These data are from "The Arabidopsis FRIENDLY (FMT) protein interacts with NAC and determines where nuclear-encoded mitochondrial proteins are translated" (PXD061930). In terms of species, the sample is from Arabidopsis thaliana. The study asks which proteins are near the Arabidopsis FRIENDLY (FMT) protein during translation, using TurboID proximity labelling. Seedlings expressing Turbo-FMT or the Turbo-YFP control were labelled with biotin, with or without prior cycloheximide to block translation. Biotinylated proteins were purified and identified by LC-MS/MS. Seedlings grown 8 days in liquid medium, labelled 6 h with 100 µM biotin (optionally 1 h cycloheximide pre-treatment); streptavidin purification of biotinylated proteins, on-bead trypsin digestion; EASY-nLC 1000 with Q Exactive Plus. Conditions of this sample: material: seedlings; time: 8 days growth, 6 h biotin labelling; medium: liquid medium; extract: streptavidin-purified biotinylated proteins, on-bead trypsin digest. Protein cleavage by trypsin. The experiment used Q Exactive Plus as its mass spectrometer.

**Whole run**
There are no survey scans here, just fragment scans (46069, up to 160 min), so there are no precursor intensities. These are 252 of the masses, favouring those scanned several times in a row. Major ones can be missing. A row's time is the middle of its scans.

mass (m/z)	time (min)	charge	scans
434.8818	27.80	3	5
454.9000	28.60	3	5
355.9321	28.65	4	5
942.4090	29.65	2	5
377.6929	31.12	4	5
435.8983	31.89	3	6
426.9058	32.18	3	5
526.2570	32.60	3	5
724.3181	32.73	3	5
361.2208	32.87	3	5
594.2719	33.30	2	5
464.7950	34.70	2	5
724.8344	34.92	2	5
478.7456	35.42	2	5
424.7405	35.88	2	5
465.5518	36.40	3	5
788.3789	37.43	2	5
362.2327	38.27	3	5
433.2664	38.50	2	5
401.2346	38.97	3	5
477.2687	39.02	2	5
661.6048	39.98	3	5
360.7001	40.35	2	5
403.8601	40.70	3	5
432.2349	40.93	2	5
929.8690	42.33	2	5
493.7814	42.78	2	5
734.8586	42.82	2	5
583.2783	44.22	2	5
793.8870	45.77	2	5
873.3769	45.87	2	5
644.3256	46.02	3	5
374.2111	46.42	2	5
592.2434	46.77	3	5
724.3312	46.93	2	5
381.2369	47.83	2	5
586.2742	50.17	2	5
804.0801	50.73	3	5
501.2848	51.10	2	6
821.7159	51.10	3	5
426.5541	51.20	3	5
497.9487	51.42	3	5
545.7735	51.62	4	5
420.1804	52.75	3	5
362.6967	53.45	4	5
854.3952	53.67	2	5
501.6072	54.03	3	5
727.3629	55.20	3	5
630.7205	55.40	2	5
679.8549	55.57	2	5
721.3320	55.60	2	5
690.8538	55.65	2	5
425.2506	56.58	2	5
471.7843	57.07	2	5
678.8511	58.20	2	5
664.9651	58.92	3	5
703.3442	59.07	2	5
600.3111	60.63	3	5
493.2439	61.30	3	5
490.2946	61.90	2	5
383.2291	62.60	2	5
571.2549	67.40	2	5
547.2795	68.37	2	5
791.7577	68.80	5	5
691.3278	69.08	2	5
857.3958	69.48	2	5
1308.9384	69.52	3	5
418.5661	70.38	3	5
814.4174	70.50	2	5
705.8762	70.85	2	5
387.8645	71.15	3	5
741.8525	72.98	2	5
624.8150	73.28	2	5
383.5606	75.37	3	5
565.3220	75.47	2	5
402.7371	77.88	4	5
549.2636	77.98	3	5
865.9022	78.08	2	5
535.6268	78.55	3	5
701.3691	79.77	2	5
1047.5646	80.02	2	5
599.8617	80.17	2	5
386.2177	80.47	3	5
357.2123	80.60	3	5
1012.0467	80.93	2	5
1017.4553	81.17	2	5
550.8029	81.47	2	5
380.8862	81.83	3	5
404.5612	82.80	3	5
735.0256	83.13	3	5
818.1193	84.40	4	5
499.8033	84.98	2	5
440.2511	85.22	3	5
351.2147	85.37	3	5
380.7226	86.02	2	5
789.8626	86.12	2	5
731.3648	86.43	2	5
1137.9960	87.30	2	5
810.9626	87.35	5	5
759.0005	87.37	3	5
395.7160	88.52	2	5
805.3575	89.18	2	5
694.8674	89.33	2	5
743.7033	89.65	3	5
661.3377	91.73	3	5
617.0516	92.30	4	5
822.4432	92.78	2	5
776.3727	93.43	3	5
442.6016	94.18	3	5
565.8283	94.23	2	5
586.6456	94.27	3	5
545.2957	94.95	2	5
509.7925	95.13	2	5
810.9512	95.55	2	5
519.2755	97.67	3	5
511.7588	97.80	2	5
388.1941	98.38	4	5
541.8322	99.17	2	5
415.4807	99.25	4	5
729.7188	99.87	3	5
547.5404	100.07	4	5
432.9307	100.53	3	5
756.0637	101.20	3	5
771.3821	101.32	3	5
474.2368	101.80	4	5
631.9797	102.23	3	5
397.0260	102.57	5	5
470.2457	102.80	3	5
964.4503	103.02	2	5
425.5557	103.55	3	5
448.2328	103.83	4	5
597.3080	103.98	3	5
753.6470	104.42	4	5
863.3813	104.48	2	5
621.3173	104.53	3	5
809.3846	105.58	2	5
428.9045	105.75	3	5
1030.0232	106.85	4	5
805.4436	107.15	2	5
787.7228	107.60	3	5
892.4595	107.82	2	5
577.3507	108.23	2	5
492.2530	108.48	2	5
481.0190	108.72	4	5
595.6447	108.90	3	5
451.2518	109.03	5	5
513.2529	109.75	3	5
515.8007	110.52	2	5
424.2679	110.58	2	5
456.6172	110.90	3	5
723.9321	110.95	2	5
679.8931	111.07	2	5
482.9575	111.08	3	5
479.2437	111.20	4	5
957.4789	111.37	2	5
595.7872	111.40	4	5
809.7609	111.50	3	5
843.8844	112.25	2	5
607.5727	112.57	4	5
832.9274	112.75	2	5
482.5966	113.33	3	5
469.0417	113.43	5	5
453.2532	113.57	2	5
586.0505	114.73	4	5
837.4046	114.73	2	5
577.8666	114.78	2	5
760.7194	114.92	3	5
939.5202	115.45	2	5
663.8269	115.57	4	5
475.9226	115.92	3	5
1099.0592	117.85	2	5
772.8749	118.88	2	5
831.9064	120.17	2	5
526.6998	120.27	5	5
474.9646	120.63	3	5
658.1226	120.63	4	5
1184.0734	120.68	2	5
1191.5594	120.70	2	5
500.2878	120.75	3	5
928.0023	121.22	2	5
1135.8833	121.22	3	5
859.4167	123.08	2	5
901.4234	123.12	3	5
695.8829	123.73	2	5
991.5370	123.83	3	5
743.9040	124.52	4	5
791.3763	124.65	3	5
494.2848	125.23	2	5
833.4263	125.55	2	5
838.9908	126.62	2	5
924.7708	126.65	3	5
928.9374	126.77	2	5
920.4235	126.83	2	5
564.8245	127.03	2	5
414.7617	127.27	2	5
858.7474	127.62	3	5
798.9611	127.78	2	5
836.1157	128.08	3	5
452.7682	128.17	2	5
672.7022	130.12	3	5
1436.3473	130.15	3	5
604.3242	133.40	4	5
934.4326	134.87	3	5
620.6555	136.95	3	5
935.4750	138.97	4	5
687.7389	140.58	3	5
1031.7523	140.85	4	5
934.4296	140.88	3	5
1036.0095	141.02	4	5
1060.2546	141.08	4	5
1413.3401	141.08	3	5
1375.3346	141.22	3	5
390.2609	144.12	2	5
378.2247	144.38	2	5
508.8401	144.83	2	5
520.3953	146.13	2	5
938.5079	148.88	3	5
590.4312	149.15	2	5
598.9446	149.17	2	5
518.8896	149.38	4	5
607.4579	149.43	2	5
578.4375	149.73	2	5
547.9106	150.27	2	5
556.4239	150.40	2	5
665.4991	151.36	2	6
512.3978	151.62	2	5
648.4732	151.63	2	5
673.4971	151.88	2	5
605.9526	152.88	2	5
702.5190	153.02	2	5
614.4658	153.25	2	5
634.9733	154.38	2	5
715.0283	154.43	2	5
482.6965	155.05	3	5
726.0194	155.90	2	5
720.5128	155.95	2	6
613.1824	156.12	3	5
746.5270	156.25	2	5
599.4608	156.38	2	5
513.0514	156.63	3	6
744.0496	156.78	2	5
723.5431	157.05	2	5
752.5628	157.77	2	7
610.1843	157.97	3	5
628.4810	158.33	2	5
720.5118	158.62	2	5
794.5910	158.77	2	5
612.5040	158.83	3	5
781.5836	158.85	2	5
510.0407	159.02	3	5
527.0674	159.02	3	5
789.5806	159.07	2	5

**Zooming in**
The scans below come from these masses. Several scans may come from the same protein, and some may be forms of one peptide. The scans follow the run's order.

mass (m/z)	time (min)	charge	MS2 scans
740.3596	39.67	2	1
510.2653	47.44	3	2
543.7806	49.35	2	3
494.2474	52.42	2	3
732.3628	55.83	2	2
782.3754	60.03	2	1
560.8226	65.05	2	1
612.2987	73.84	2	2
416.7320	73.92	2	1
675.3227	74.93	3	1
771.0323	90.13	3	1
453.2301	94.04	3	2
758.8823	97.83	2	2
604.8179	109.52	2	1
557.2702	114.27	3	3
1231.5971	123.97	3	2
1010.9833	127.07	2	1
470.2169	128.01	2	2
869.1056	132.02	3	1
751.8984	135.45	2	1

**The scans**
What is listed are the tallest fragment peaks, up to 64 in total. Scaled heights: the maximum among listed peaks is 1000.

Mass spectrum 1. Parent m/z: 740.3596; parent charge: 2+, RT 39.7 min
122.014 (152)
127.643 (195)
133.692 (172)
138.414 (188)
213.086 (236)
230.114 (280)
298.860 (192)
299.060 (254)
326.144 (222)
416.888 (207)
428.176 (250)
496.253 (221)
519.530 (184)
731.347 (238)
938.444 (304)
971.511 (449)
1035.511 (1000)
ID: QTNTPATSTINM(ox)GK
Confidence in the match: 0.60
Not ruled out: n/a
From: Clathrin interactor EPSIN 2 (EPSIN2, Q67YI9), if the peptide is right
Fragment ions: b2-NH3 (213.09); b2 (230.11); b3-H2O (326.14); b4-NH3 (428.18); precursor-H2O++ (731.35); y9 (938.44); y10-CH4SO (971.51); y10 (1035.51)

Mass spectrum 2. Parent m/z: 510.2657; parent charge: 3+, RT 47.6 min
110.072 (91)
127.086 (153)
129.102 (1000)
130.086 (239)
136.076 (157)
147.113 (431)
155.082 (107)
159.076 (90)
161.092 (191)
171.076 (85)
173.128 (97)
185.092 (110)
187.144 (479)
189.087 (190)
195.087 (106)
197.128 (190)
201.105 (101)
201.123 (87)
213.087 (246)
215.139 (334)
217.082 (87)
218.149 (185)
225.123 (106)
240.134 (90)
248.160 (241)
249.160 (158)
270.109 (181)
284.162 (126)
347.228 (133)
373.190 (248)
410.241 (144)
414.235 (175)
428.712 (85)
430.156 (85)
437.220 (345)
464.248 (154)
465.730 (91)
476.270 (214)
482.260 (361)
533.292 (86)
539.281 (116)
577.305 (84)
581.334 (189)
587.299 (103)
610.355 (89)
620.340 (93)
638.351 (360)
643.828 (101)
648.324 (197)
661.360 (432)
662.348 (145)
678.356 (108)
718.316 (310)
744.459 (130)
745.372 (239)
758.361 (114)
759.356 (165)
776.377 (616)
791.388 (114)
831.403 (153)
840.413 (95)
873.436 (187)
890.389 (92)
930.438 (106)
ID: EIKEVGPDGQEVTK
Confidence in the match: 0.99
Not ruled out: n/a
From: Eukaryotic translation initiation factor 2 subunit alpha homolog (At2g40290, Q9SIZ2)
Fragment ions: int(GP-CO) (127.09); y1-H2O (129.10); y1-NH3 (130.09); y1 (147.11); int(GP) (155.08); int(VT-CO) (173.13); int(PD-CO) (185.09); int(VT) (201.12); int(PD) (213.09); a2 (215.14); b2-H2O (225.12); y2 (248.16); int(GPD) (270.11); y3 (347.23); int(KEVG) (414.24); int(DGQE) (430.16); y8++ (437.22); y9++ (465.73); y4 (476.27); b4-H2O (482.26); b5-H2O (581.33); y5-NH3 (587.30); b6-H2O (638.35); y12++ (643.83); y7-H2O (758.36); y7-NH3 (759.36); y7 (776.38); y8 (873.44)

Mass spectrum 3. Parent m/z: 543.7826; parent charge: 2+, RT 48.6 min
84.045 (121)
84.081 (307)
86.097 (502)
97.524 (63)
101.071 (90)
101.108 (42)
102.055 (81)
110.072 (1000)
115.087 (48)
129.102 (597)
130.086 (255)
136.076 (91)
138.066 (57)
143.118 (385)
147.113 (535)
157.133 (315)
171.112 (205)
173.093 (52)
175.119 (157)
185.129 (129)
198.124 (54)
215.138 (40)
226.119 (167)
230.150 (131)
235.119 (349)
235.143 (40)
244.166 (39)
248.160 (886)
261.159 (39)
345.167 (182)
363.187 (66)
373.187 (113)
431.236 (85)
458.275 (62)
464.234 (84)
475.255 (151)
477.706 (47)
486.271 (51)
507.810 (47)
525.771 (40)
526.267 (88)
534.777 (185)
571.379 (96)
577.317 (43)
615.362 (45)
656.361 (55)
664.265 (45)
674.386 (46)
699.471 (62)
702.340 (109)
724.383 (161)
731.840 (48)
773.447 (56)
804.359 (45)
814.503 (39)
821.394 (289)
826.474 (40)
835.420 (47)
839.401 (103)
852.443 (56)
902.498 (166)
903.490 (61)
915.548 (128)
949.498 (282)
ID: HPQFLTDTK
Confidence in the match: 0.99
Not ruled out: n/a
From: Probable protein phosphatase 2C 76 (At5g53140, Q94AT1)
Fragment ions: imm. Q-NH3 (84.05); imm. K-NH3 (84.08); imm. L/I (86.10); imm. Q (101.07); imm. K (101.11); imm. H (110.07); y1-H2O (129.10); y1-NH3 (130.09); y1 (147.11); int(PQ-CO) (198.12); int(LT) (215.14); int(PQ) (226.12); y2-H2O (230.15); b2 (235.12); y2 (248.16); int(FL) (261.16); b3-H2O (345.17); y3 (363.19); int(PQF) (373.19); y4 (464.23); y8++ (475.26); int(PQFL) (486.27); precursor-H2O++ (534.78); y5 (577.32); b6 (724.38); b7-H2O (821.39); y7-NH3 (835.42); b7 (839.40); y7 (852.44); y8 (949.50)

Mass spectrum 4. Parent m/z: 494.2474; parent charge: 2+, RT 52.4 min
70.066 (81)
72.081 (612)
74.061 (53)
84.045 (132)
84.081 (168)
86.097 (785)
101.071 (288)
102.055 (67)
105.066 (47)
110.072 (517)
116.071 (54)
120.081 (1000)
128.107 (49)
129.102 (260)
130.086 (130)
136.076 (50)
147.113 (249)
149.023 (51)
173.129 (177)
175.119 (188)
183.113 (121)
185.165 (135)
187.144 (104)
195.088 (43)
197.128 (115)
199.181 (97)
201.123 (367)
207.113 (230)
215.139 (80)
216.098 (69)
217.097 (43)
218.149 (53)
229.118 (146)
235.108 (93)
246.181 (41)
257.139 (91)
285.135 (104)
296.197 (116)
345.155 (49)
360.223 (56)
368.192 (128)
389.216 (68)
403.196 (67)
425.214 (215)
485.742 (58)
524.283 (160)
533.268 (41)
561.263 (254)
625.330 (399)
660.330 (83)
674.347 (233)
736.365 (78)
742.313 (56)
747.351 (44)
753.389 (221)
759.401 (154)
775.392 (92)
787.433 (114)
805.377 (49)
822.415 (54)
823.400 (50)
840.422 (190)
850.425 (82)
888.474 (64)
ID: FSQTVSYR
Confidence in the match: 0.99
Not ruled out: n/a
From: AT5g58950/k19m22_150 (Q8W0Z2)
Fragment ions: imm. V (72.08); imm. T (74.06); imm. Q-NH3 (84.05); imm. Q (101.07); imm. F (120.08); imm. Y (136.08); y1 (175.12); a2 (207.11); b2-H2O (217.10); b2 (235.11); b3-H2O (345.16); y6-H2O++ (368.19); y3 (425.21); y4 (524.28); y5 (625.33); y6-NH3 (736.37); y6 (753.39); y7-H2O (822.42); y7-NH3 (823.40); y7 (840.42)
Further peaks fit a co-eluting peptide: VTILGDGNAK (2+), giving y1 (147.11); b2 (201.12); y2 (218.15); y4 (389.22); y6 (561.26); y7 (674.35); y8 (787.43); y9 (888.47)

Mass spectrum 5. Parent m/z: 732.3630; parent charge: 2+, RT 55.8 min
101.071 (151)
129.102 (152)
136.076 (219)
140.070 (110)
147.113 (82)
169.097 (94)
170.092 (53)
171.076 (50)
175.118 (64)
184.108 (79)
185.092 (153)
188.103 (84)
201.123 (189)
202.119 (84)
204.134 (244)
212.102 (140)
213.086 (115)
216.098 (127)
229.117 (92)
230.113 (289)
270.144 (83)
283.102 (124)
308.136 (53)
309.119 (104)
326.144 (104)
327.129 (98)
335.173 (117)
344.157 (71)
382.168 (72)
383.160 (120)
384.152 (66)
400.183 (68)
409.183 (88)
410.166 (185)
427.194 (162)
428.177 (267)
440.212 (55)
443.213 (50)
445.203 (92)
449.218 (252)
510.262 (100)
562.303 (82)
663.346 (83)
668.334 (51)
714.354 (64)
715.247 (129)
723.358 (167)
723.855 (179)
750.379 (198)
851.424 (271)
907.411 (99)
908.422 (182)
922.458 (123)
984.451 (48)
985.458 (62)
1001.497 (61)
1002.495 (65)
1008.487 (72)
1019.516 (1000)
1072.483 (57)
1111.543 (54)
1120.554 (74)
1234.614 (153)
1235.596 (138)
ID: QTNTPATSTINMGK
Confidence in the match: 0.99
Not ruled out: n/a
From: Clathrin interactor EPSIN 2 (EPSIN2, Q67YI9)
Fragment ions: a1 (101.07); y1-H2O (129.10); y1 (147.11); int(PA) (169.10); int(TN-CO) (188.10); a2 (202.12); y2 (204.13); b2-H2O (212.10); b2-NH3 (213.09); int(TN) (216.10); b2 (230.11); int(TPA) (270.14); b3-H2O (326.14); b3-NH3 (327.13); y3 (335.17); b3 (344.16); b4-H2O (427.19); b4-NH3 (428.18); b4 (445.20); y4 (449.22); y10++ (510.26); y5 (562.30); y6 (663.35); y13++ (668.33); b7 (714.35); precursor-H2O++ (723.36); precursor-NH3++ (723.86); y7 (750.38); y8 (851.42); y9 (922.46); y10-H2O (1001.50); y10-NH3 (1002.50); y10 (1019.52); b11-H2O (1111.54); y11 (1120.55); y12 (1234.61)

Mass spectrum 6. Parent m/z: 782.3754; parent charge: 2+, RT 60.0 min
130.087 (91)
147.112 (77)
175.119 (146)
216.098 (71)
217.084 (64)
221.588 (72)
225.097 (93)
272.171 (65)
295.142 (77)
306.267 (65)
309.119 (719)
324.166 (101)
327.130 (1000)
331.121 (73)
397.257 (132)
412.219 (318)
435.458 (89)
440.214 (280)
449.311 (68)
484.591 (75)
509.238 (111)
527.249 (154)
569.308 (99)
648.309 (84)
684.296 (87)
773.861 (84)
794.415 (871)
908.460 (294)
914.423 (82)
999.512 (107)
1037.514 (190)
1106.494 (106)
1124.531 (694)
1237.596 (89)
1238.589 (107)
ID: (pyro)-QSQISENPQGDHLK
Confidence in the match: 0.99
Not ruled out: n/a
From: Marneral synthase (MRN1, Q9FJV8)
Fragment ions: y1-NH3 (130.09); y1 (147.11); int(SQ) (216.10); int(SE) (217.08); b3-H2O (309.12); b3 (327.13); y3 (397.26); a4 (412.22); b4 (440.21); b5-H2O (509.24); b5 (527.25); y5 (569.31); int(PQGDHL) (648.31); precursor-NH3++ (773.86); y7 (794.42); y8 (908.46); y9 (1037.51); y10 (1124.53)

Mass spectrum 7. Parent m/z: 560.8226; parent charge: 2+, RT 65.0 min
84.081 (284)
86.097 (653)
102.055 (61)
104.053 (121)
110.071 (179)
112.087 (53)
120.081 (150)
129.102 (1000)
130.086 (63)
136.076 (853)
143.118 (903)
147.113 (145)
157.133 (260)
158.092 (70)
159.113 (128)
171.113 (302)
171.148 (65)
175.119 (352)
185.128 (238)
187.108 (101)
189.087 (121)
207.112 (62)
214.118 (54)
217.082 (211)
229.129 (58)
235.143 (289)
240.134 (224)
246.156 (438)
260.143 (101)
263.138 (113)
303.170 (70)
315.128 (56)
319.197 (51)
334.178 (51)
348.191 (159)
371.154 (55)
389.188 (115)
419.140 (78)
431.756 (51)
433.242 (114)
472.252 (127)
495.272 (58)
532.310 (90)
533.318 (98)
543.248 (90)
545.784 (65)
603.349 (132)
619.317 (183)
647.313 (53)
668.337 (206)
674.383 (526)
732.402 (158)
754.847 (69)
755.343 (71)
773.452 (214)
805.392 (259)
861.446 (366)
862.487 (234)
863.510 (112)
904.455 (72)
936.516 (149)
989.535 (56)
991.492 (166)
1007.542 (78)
ID: LAYVAAVNTAK
Confidence in the match: 0.99
Not ruled out: n/a
From: Protein MICROTUBULE BINDING PROTEIN 2C (MBP2C, Q9LEZ4)
Fragment ions: imm. K-NH3 (84.08); imm. L/I (86.10); y1-H2O (129.10); y1-NH3 (130.09); imm. Y (136.08); y1 (147.11); a2 (157.13); b2 (185.13); y3 (319.20); int(AYV) (334.18); b3 (348.19); y4 (433.24); y10-H2O++ (495.27); y5 (532.31); y6 (603.35); y7 (674.38); y8 (773.45); y9 (936.52); y10-H2O (989.54); y10 (1007.54)
Further peaks fit a co-eluting peptide: MKEIFPEAR (2+), giving y1 (175.12); y2 (246.16); b2 (260.14); b3 (389.19); y4 (472.25); y5 (619.32); y6 (732.40); y7 (861.45)

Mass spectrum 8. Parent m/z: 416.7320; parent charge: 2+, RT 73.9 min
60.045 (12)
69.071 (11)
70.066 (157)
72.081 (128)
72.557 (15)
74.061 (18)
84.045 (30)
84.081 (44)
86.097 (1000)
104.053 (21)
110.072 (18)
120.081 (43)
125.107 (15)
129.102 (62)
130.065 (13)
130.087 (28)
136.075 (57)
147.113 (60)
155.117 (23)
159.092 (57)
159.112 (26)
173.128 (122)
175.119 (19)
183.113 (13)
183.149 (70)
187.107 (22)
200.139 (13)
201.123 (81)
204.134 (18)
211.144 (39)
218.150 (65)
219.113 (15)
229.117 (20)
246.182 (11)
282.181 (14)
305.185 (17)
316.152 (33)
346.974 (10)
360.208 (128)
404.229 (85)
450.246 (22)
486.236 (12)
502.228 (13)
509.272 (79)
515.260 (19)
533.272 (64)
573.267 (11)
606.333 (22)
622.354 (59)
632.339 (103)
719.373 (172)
ID: LSVEWAK
Confidence in the match: 0.99
Not ruled out: n/a
From: Serine/arginine-rich splicing factor RS31 (RS31, P92964) (or a close relative)
Fragment ions: imm. S (60.05); imm. V (72.08); imm. E-H2O (84.05); imm. K-NH3 (84.08); imm. L/I (86.10); y1-H2O (129.10); y1-NH3 (130.09); y1 (147.11); imm. W (159.09); int(SV-CO) (159.11); a2 (173.13); b2-H2O (183.11); int(SV) (187.11); y2-H2O (200.14); b2 (201.12); y2 (218.15); int(VE) (229.12); b3-H2O (282.18); int(SVE) (316.15); y3 (404.23); int(VEWA) (486.24); int(SVEW) (502.23); y4-H2O (515.26); y4 (533.27); y5 (632.34); y6 (719.37)

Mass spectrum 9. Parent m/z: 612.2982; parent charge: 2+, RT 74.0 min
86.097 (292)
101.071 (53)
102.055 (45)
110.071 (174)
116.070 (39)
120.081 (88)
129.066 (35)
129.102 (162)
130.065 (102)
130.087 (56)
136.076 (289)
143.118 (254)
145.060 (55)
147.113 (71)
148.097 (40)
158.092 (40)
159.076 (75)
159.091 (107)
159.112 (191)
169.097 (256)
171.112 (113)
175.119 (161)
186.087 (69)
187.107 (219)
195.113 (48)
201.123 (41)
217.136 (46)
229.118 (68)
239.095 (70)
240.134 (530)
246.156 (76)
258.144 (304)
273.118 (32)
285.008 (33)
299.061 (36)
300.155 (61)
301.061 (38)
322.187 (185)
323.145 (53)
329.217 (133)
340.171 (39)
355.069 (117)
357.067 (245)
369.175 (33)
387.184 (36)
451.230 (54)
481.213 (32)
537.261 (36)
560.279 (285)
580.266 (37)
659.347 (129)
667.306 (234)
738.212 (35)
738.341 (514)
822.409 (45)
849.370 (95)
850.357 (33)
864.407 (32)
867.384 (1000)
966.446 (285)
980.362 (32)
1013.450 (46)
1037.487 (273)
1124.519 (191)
ID: VSAVEASEEFR
Confidence in the match: 0.99
Not ruled out: n/a
From: AT5g58950/k19m22_150 (Q8W0Z2)
Fragment ions: imm. E (102.06); imm. F (120.08); int(AV-CO) (143.12); y1-NH3 (158.09); int(SA) (159.08); a2 (159.11); b2-H2O (169.10); int(AV) (171.11); y1 (175.12); b2 (187.11); int(VE-CO) (201.12); int(VE) (229.12); b3-H2O (240.13); b3 (258.14); int(AVE) (300.16); y2 (322.19); int(SAVE) (387.18); y3 (451.23); y4 (580.27); y5 (667.31); y6 (738.34); y7-H2O (849.37); y7-NH3 (850.36); y7 (867.38); y8 (966.45); y9 (1037.49); y10 (1124.52)

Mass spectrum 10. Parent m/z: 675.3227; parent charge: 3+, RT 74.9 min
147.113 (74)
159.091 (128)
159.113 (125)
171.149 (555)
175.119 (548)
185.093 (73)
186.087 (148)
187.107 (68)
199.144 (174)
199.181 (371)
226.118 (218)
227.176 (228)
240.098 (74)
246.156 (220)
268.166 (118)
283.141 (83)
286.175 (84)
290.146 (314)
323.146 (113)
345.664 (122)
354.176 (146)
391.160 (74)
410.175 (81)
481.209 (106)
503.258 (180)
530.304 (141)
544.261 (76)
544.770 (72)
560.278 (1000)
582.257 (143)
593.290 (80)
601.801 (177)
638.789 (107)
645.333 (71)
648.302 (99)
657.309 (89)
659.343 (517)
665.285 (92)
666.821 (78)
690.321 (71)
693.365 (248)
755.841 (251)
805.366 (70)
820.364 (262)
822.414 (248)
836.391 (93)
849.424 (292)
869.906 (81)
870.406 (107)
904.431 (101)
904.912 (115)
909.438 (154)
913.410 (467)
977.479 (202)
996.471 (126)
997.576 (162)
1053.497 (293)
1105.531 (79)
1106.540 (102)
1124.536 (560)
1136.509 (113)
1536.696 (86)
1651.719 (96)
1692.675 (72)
ID: VVSVEYALKDDDERDDR
Confidence in the match: 0.99
Not ruled out: n/a
From: Serine/arginine-rich splicing factor RS31 (RS31, P92964)
Fragment ions: a2 (171.15); y1 (175.12); b2 (199.14); b3-H2O (268.17); b3 (286.18); y2 (290.15); y5++ (345.66); y9++ (582.26); b11-NH3++ (601.80); y10++ (638.79); b6-H2O (659.34); y5 (690.32); y12++ (755.84); y13++ (820.36); y14++ (869.91); y14++ M+1 (870.41); y15-NH3++ (904.91); y15++ (913.41)

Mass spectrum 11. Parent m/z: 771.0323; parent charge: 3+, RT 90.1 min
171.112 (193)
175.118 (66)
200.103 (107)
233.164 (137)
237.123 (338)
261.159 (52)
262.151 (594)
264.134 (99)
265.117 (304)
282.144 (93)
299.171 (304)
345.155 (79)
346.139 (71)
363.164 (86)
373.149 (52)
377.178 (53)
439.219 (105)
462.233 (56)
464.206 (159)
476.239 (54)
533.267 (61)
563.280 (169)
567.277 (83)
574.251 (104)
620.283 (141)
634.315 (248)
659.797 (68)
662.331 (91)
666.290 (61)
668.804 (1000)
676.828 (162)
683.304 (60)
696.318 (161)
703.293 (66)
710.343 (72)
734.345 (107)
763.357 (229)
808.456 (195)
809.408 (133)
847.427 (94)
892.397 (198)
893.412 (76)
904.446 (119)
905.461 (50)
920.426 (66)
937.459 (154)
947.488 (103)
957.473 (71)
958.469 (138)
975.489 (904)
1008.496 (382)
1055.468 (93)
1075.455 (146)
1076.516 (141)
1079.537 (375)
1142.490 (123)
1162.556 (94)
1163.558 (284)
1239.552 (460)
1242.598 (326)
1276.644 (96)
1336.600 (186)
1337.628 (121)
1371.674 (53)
ID: KFSEQNIGAPPSYEEAVSDSR
Confidence in the match: 0.99
Not ruled out: n/a
From: Clathrin interactor EPSIN 2 (EPSIN2, Q67YI9)
Fragment ions: y1 (175.12); y2 (262.15); y5++ (282.14); y3 (377.18); y4 (464.21); y5 (563.28); int(PPSYE) (574.25); y11++ (620.28); y6 (634.32); y12-H2O++ (659.80); y12++ (668.80); int(PPSYEE) (703.29); b13++ (710.34); b6 (734.35); y7 (763.36); b7 (847.43); y8 (892.40); b8 (904.45); a9 (947.49); b9-H2O (957.47); b9-NH3 (958.47); b9 (975.49); y9 (1055.47); y10 (1142.49); y11 (1239.55); y12 (1336.60)
Further peaks fit a co-eluting peptide: VAQYAAQLEQYEK (2+), giving b2 (171.11); b3 (299.17); y3 (439.22); b4 (462.23); b5 (533.27); y4 (567.28); y5 (696.32); y6 (809.41); y7 (937.46); y8 (1008.50); y9 (1079.54); y10 (1242.60)

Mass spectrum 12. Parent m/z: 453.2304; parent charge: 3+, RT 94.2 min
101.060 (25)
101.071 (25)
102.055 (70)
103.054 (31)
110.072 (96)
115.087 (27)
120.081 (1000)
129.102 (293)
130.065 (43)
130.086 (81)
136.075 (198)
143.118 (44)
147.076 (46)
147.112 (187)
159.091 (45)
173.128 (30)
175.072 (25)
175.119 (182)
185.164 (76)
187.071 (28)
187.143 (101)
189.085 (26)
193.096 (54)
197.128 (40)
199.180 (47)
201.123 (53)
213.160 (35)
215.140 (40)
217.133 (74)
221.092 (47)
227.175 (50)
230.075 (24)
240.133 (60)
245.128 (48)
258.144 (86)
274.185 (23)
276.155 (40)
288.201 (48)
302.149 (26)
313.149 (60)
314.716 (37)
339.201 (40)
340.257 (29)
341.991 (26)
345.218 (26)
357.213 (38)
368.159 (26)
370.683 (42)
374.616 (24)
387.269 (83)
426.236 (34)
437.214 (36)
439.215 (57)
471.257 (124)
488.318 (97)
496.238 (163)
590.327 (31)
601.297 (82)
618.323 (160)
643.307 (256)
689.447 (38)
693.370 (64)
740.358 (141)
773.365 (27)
ID: KLDNFPFGYEK
Confidence in the match: 0.99
Not ruled out: n/a
From: Serine/arginine-rich splicing factor RS31 (RS31, P92964)
Fragment ions: imm. E (102.06); imm. F (120.08); y1-H2O (129.10); y1-NH3 (130.09); imm. Y (136.08); y1 (147.11); int(GY-CO) (193.10); int(FP-CO) (217.13); int(GY) (221.09); int(DN) (230.08); int(FP) (245.13); y2-H2O (258.14); y2 (276.16); int(PFG) (302.15); y5-H2O++ (313.15); b3-H2O (339.20); b3 (357.21); int(FGY) (368.16); y6++ (370.68); y3 (439.22); b4 (471.26); y4 (496.24); a5 (590.33); b5-NH3 (601.30); b5 (618.32); y5 (643.31); y6 (740.36)

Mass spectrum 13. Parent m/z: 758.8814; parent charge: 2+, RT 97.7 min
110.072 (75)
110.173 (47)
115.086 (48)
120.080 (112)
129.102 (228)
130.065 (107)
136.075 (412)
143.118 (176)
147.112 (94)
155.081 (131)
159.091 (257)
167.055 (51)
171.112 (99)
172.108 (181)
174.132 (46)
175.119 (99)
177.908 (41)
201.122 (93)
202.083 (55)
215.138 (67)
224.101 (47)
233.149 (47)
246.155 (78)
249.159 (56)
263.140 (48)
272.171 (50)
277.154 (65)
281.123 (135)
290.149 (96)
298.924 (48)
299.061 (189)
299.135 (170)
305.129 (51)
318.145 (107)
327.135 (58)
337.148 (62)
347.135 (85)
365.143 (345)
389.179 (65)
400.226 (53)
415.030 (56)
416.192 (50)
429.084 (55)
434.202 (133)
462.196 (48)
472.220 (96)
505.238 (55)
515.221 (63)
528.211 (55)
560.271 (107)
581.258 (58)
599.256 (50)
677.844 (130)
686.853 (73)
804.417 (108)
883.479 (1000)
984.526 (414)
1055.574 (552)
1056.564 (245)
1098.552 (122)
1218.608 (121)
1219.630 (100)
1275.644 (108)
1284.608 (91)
ID: SGPGYATPLAAMAGPR
Confidence in the match: 0.99
Not ruled out: n/a
From: Selenium-binding protein 2 (SBP2, Q93WN0)
Fragment ions: imm. Y (136.08); int(GP) (155.08); y1 (175.12); b3-H2O (224.10); y2 (272.17); b4-H2O (281.12); b4 (299.14); int(PGY) (318.15); int(PGYA) (389.18); y4 (400.23); a5 (434.20); b5 (462.20); b6-H2O (515.22); y14-H2O++ (677.84); y14++ (686.85); y9 (883.48); y10 (984.53); y11 (1055.57); y13 (1275.64)

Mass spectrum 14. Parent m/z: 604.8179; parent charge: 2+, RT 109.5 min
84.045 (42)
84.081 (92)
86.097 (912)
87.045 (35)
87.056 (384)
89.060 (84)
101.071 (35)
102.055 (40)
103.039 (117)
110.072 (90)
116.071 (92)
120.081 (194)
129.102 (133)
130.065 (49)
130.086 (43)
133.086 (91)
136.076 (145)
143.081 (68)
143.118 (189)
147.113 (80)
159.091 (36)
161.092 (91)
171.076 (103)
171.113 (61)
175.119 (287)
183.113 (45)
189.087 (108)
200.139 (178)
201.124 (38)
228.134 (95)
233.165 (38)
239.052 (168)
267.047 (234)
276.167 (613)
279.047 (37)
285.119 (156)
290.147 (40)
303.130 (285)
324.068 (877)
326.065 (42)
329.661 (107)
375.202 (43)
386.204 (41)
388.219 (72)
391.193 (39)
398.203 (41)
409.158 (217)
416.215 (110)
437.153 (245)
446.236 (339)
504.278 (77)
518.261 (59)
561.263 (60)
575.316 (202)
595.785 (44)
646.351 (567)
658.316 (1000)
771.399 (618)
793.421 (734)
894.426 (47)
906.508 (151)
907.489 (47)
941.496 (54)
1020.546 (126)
ID: STNLFAALDTR
Confidence in the match: 0.99
Not ruled out: n/a
From: Uncharacterized protein (C24_LOCUS8809, A0A5S9X1G7)
Fragment ions: imm. L/I (86.10); imm. N (87.06); imm. F (120.08); int(AA) (143.08); a2 (161.09); b2-H2O (171.08); y1 (175.12); b2 (189.09); int(NL-CO) (200.14); int(NL) (228.13); y2 (276.17); b3-H2O (285.12); int(FAA) (290.15); b3 (303.13); int(NLF) (375.20); a4 (388.22); y3 (391.19); b4-H2O (398.20); b4 (416.22); int(NLFA) (446.24); y4 (504.28); y5 (575.32); y6 (646.35); y7 (793.42); y8 (906.51); y9 (1020.55)

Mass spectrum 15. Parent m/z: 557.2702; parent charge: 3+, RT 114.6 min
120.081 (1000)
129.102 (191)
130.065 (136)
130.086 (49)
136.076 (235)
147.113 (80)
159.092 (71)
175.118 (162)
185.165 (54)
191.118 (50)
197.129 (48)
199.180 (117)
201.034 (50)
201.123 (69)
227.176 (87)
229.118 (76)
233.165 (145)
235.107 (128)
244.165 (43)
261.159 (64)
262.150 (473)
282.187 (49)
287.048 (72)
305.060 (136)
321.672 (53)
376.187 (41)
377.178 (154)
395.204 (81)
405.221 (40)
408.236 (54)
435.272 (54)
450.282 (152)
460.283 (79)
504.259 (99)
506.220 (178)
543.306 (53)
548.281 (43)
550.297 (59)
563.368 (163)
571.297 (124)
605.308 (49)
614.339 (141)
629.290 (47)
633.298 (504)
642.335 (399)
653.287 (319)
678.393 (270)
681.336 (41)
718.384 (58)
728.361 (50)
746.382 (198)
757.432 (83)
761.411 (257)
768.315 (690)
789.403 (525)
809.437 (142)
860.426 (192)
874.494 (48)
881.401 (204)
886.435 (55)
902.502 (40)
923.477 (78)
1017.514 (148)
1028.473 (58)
ID: RPPGYAFLDFEDSR
Confidence in the match: 0.99
Not ruled out: n/a
From: Serine/arginine-rich splicing factor RSZ22A (RSZ22A, Q9SJA6)
Fragment ions: imm. F (120.08); imm. Y (136.08); y1 (175.12); int(LD-CO) (201.12); int(LD) (229.12); int(FL-CO) (233.17); int(YA) (235.11); int(FL) (261.16); y2 (262.15); b6++ (321.67); int(FLD) (376.19); y3 (377.18); b7++ (395.20); b4 (408.24); y4 (506.22); a5 (543.31); b5 (571.30); a6 (614.34); b6 (642.34); y5 (653.29); a7 (761.41); y6 (768.32); b7 (789.40); y7 (881.40); b9 (1017.51); y8 (1028.47)
Further peaks fit a co-eluting peptide: ARFEELNMDLFRK (3+), giving y1 (147.11); y3 (450.28); b4 (504.26); y4 (563.37); b5 (633.30); y5 (678.39); b6 (746.38); y6 (809.44); b7 (860.43); y7 (923.48)

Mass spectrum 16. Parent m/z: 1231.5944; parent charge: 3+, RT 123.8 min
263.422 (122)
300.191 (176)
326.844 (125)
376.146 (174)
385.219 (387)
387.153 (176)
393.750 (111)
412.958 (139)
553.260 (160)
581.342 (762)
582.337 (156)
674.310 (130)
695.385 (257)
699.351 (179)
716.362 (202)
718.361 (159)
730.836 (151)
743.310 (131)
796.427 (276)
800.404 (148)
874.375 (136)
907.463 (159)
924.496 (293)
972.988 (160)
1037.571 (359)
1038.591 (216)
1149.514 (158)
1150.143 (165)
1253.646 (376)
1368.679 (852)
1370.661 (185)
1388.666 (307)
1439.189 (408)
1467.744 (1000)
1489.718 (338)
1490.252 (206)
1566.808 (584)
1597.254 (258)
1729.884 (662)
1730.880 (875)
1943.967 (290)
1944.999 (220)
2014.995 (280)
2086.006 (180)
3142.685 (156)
ID: LVSSNSQTTGDTSSLEAADVYVVDSEIQTNPVTHK
Confidence in the match: 0.90
Not ruled out: n/a
From: AT5g58950/k19m22_150 (Q8W0Z2)
Fragment ions: b3 (300.19); int(SSNS) (376.15); y3 (385.22); int(EAAD) (387.15); y5 (581.34); y6 (695.39); b7 (716.36); y7 (796.43); y8-NH3 (907.46); y8 (924.50); y9 (1037.57); y11 (1253.65); y12 (1368.68); y13 (1467.74); y14 (1566.81); y15 (1729.88); y15 M+1 (1730.88); y17 (1943.97); y18 (2015.00); y19 (2086.01)

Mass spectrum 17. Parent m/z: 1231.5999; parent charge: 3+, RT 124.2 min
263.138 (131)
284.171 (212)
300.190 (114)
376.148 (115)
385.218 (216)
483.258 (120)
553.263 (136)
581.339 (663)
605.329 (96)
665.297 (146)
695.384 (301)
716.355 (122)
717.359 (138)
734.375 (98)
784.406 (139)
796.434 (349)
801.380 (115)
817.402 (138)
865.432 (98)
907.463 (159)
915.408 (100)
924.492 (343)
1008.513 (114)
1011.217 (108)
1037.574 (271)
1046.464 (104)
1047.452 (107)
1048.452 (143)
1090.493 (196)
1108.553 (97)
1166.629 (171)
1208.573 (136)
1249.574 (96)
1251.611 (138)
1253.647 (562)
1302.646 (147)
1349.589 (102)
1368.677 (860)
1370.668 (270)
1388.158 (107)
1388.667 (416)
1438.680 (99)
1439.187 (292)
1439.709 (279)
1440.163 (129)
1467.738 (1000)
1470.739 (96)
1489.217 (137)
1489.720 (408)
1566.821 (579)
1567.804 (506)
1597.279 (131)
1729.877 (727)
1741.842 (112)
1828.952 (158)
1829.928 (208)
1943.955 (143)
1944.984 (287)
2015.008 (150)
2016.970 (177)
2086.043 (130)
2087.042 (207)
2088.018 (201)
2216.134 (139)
The same precursor as scan 16 and at about the same time. Recurring here: that scan's y11, y12, y13, y14, y15, y17, y18 and y19.
ID: LVSSNSQTTGDTSSLEAADVYVVDSEIQTNPVTHK
Confidence in the match: 0.99
Not ruled out: n/a
From: AT5g58950/k19m22_150 (Q8W0Z2)
Fragment ions: int(VY) (263.14); y2 (284.17); b3 (300.19); int(SSNS) (376.15); y3 (385.22); b5-H2O (483.26); y5 (581.34); y6 (695.38); b7 (716.36); y13++ (734.38); y7 (796.43); b8 (817.40); y15++ (865.43); y8-NH3 (907.46); y8 (924.49); y9 (1037.57); b11 (1090.49); y10 (1166.63); y23++ (1251.61); y11 (1253.65); y12 (1368.68); y26++ (1388.16); y27++ (1438.68); y27++ M+1 (1439.19); y13 (1467.74); y28++ (1489.22); y28++ M+1 (1489.72); y14 (1566.82); y15 (1729.88); y16 (1828.95); y17 (1943.96); y18 (2015.01); y19 (2086.04); y19 M+1 (2087.04)

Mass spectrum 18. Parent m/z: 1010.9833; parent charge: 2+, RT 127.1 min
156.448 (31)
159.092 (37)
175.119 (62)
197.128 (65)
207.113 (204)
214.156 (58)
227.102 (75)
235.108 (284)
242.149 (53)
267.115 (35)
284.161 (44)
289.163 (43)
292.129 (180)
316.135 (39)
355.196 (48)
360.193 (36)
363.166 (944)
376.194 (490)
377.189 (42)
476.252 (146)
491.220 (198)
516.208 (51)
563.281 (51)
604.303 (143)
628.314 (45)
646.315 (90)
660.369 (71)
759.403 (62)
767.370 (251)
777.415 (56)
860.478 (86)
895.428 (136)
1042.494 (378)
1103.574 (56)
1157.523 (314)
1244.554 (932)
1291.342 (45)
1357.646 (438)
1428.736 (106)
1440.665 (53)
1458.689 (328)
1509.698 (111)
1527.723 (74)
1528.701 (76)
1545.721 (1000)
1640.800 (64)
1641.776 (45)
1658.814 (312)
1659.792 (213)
ID: AYQISTLSDFQYIDSGGR
Confidence in the match: 0.99
Not ruled out: n/a
From: Clathrin interactor EPSIN 2 (EPSIN2, Q67YI9)
Fragment ions: y1 (175.12); a2 (207.11); int(QI-CO) (214.16); b2 (235.11); int(QI) (242.15); y3 (289.16); int(YQ) (292.13); b3 (363.17); y4 (376.19); b4 (476.25); y5 (491.22); b5 (563.28); y6 (604.30); b6-H2O (646.32); b7-H2O (759.40); y7 (767.37); b7 (777.42); y8 (895.43); y9 (1042.49); y10 (1157.52); y11 (1244.55); y12 (1357.65); y13-H2O (1440.67); y13 (1458.69); y14-H2O (1527.72); y14-NH3 (1528.70); y14 (1545.72); y15-H2O (1640.80); y15-NH3 (1641.78); y15 (1658.81)

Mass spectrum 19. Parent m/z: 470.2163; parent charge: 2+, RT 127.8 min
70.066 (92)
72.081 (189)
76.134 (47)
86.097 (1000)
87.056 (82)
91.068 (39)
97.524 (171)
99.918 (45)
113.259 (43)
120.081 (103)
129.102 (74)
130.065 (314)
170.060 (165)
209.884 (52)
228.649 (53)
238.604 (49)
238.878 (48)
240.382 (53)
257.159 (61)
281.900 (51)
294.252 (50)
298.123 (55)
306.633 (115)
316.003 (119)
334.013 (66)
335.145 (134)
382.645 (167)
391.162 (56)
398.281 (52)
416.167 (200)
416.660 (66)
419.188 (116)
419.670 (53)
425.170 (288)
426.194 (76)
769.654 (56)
ID: unidentified

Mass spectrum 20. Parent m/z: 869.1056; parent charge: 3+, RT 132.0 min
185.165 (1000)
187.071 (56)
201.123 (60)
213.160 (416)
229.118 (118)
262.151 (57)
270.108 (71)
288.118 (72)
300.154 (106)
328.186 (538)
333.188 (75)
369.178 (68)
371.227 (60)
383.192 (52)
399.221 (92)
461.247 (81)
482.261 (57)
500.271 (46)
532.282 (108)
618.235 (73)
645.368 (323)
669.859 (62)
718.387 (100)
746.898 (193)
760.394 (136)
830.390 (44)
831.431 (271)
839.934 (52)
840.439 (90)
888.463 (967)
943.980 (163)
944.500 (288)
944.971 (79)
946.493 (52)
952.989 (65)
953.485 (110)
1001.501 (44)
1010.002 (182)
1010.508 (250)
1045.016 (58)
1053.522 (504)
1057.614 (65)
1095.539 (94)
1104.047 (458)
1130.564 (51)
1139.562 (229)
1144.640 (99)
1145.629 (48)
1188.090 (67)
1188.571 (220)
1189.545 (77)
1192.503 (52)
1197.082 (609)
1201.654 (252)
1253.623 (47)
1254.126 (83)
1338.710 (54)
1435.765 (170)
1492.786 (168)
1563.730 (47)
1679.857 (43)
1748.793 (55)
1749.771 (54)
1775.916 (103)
ID: VLDATSNEPWGPHGSLLADLAQASR
Confidence in the match: 0.99
Not ruled out: n/a
From: Clathrin interactor EPSIN 2 (EPSIN2, Q67YI9)
Fragment ions: a2 (185.17); int(DA) (187.07); int(SL) (201.12); b2 (213.16); int(LD) (229.12); y2 (262.15); int(DAT-H2O) (270.11); int(DAT) (288.12); int(LDA) (300.15); b3 (328.19); y3 (333.19); a4 (371.23); b4 (399.22); y4 (461.25); b5-H2O (482.26); b5 (500.27); y5 (532.28); y6 (645.37); y13++ (669.86); y14++ (718.39); y15++ (746.90); y7 (760.39); b8 (830.39); y8 (831.43); y16++ (839.93); y16++ M+1 (840.44); y17++ (888.46); y18-H2O++ (943.98); y18++ (952.99); y18++ M+1 (953.49); y19-NH3++ (1001.50); y19++ (1010.00); y19++ M+1 (1010.51); y20-NH3++ (1045.02); y20++ (1053.52); y21-NH3++ (1095.54); y21++ (1104.05); y22-H2O++ (1130.56); y22++ (1139.56); y11 (1144.64); y23-NH3++ (1188.57); y23++ (1197.08); y12 (1201.65); y24++ (1253.62); y24++ M+1 (1254.13); y13 (1338.71); y14 (1435.77); y15 (1492.79); y17 (1775.92)

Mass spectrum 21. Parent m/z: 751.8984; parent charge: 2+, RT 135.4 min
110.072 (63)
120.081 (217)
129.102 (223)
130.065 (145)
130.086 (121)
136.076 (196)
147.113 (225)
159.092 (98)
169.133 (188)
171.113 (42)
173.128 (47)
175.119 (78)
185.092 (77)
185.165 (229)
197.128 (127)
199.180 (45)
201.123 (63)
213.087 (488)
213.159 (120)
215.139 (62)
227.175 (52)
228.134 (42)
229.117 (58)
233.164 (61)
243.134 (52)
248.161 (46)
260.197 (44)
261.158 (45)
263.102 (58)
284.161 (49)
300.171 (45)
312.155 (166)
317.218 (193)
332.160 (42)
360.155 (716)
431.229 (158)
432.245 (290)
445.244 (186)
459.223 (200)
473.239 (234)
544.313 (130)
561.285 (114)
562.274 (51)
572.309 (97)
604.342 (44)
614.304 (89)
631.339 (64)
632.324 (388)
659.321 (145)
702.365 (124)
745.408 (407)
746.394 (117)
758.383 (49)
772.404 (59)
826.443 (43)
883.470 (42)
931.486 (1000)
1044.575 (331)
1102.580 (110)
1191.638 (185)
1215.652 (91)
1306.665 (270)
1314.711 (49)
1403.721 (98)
ID: VPDFIWIAEDGLK
Confidence in the match: 0.99
Not ruled out: n/a
From: Marneral synthase (MRN1, Q9FJV8)
Fragment ions: imm. F (120.08); y1-H2O (129.10); y1-NH3 (130.09); y1 (147.11); imm. W (159.09); a2 (169.13); int(GL) (171.11); int(PD-CO) (185.09); b2 (197.13); int(PD) (213.09); int(FI-CO) (233.16); y2 (260.20); int(FI) (261.16); int(DF) (263.10); a3 (284.16); int(IW) (300.17); b3 (312.16); y3 (317.22); int(PDF) (360.16); a4 (431.23); y4 (432.25); b4 (459.22); int(PDFI) (473.24); a5 (544.31); y5 (561.29); b5 (572.31); y6 (632.32); int(PDFIW) (659.32); y12++ (702.37); y7 (745.41); b6 (758.38); int(PDFIWI) (772.40); y8 (931.49); y9 (1044.58); y10 (1191.64); y11 (1306.67); y12 (1403.72)

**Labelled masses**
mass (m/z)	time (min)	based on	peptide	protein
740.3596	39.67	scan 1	QTNTPATSTINM(ox)GK (uncertain)	EPSIN2, if the peptide is right
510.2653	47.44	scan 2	EIKEVGPDGQEVTK	At2g40290
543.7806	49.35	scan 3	HPQFLTDTK	At5g53140
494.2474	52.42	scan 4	FSQTVSYR	AT5g58950/k19m22_150 (Q8W0Z2)
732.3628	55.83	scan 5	QTNTPATSTINMGK	EPSIN2
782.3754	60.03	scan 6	(pyro)-QSQISENPQGDHLK	MRN1
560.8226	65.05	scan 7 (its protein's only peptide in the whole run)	LAYVAAVNTAK	MBP2C (rests on one peptide)
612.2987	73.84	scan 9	VSAVEASEEFR	AT5g58950/k19m22_150 (Q8W0Z2)
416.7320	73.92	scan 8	LSVEWAK	RS31 (or a close relative)
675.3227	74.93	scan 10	VVSVEYALKDDDERDDR	RS31
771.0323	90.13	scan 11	KFSEQNIGAPPSYEEAVSDSR	EPSIN2
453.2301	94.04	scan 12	KLDNFPFGYEK	RS31
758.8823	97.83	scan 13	SGPGYATPLAAMAGPR	SBP2
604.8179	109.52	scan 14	STNLFAALDTR	Uncharacterized protein (A0A5S9X1G7)
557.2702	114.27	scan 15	RPPGYAFLDFEDSR	RSZ22A
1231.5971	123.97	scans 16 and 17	LVSSNSQTTGDTSSLEAADVYVVDSEIQTNPVTHK	AT5g58950/k19m22_150 (Q8W0Z2)
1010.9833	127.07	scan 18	AYQISTLSDFQYIDSGGR	EPSIN2
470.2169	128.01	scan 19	not assigned	-
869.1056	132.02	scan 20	VLDATSNEPWGPHGSLLADLAQASR	EPSIN2
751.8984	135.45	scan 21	VPDFIWIAEDGLK	MRN1

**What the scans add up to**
- Scans 4, 9, 16 and 17: 3 peptides of AT5g58950/k19m22_150 (Q8W0Z2). These scans cover residues 14-21, 62-96 and 191-201 of its 525 residues.
- Scans 5, 11, 18 and 20: 4 peptides of Clathrin interactor EPSIN 2 (EPSIN2, Q67YI9). These scans cover residues 30-54, 106-123, 280-300 and 759-772 of its 895 residues. Scan 1 may belong here too.
- Scans 6 and 21: 2 peptides of Marneral synthase (MRN1, Q9FJV8). These scans cover residues 399-411 and 451-464 of its 761 residues.
- Scans 8, 10 and 12: 3 peptides of Serine/arginine-rich splicing factor RS31 (RS31, P92964). These scans cover residues 54-64, 67-73 and 156-172 of its 264 residues. 1 of the peptides could also come from a close relative.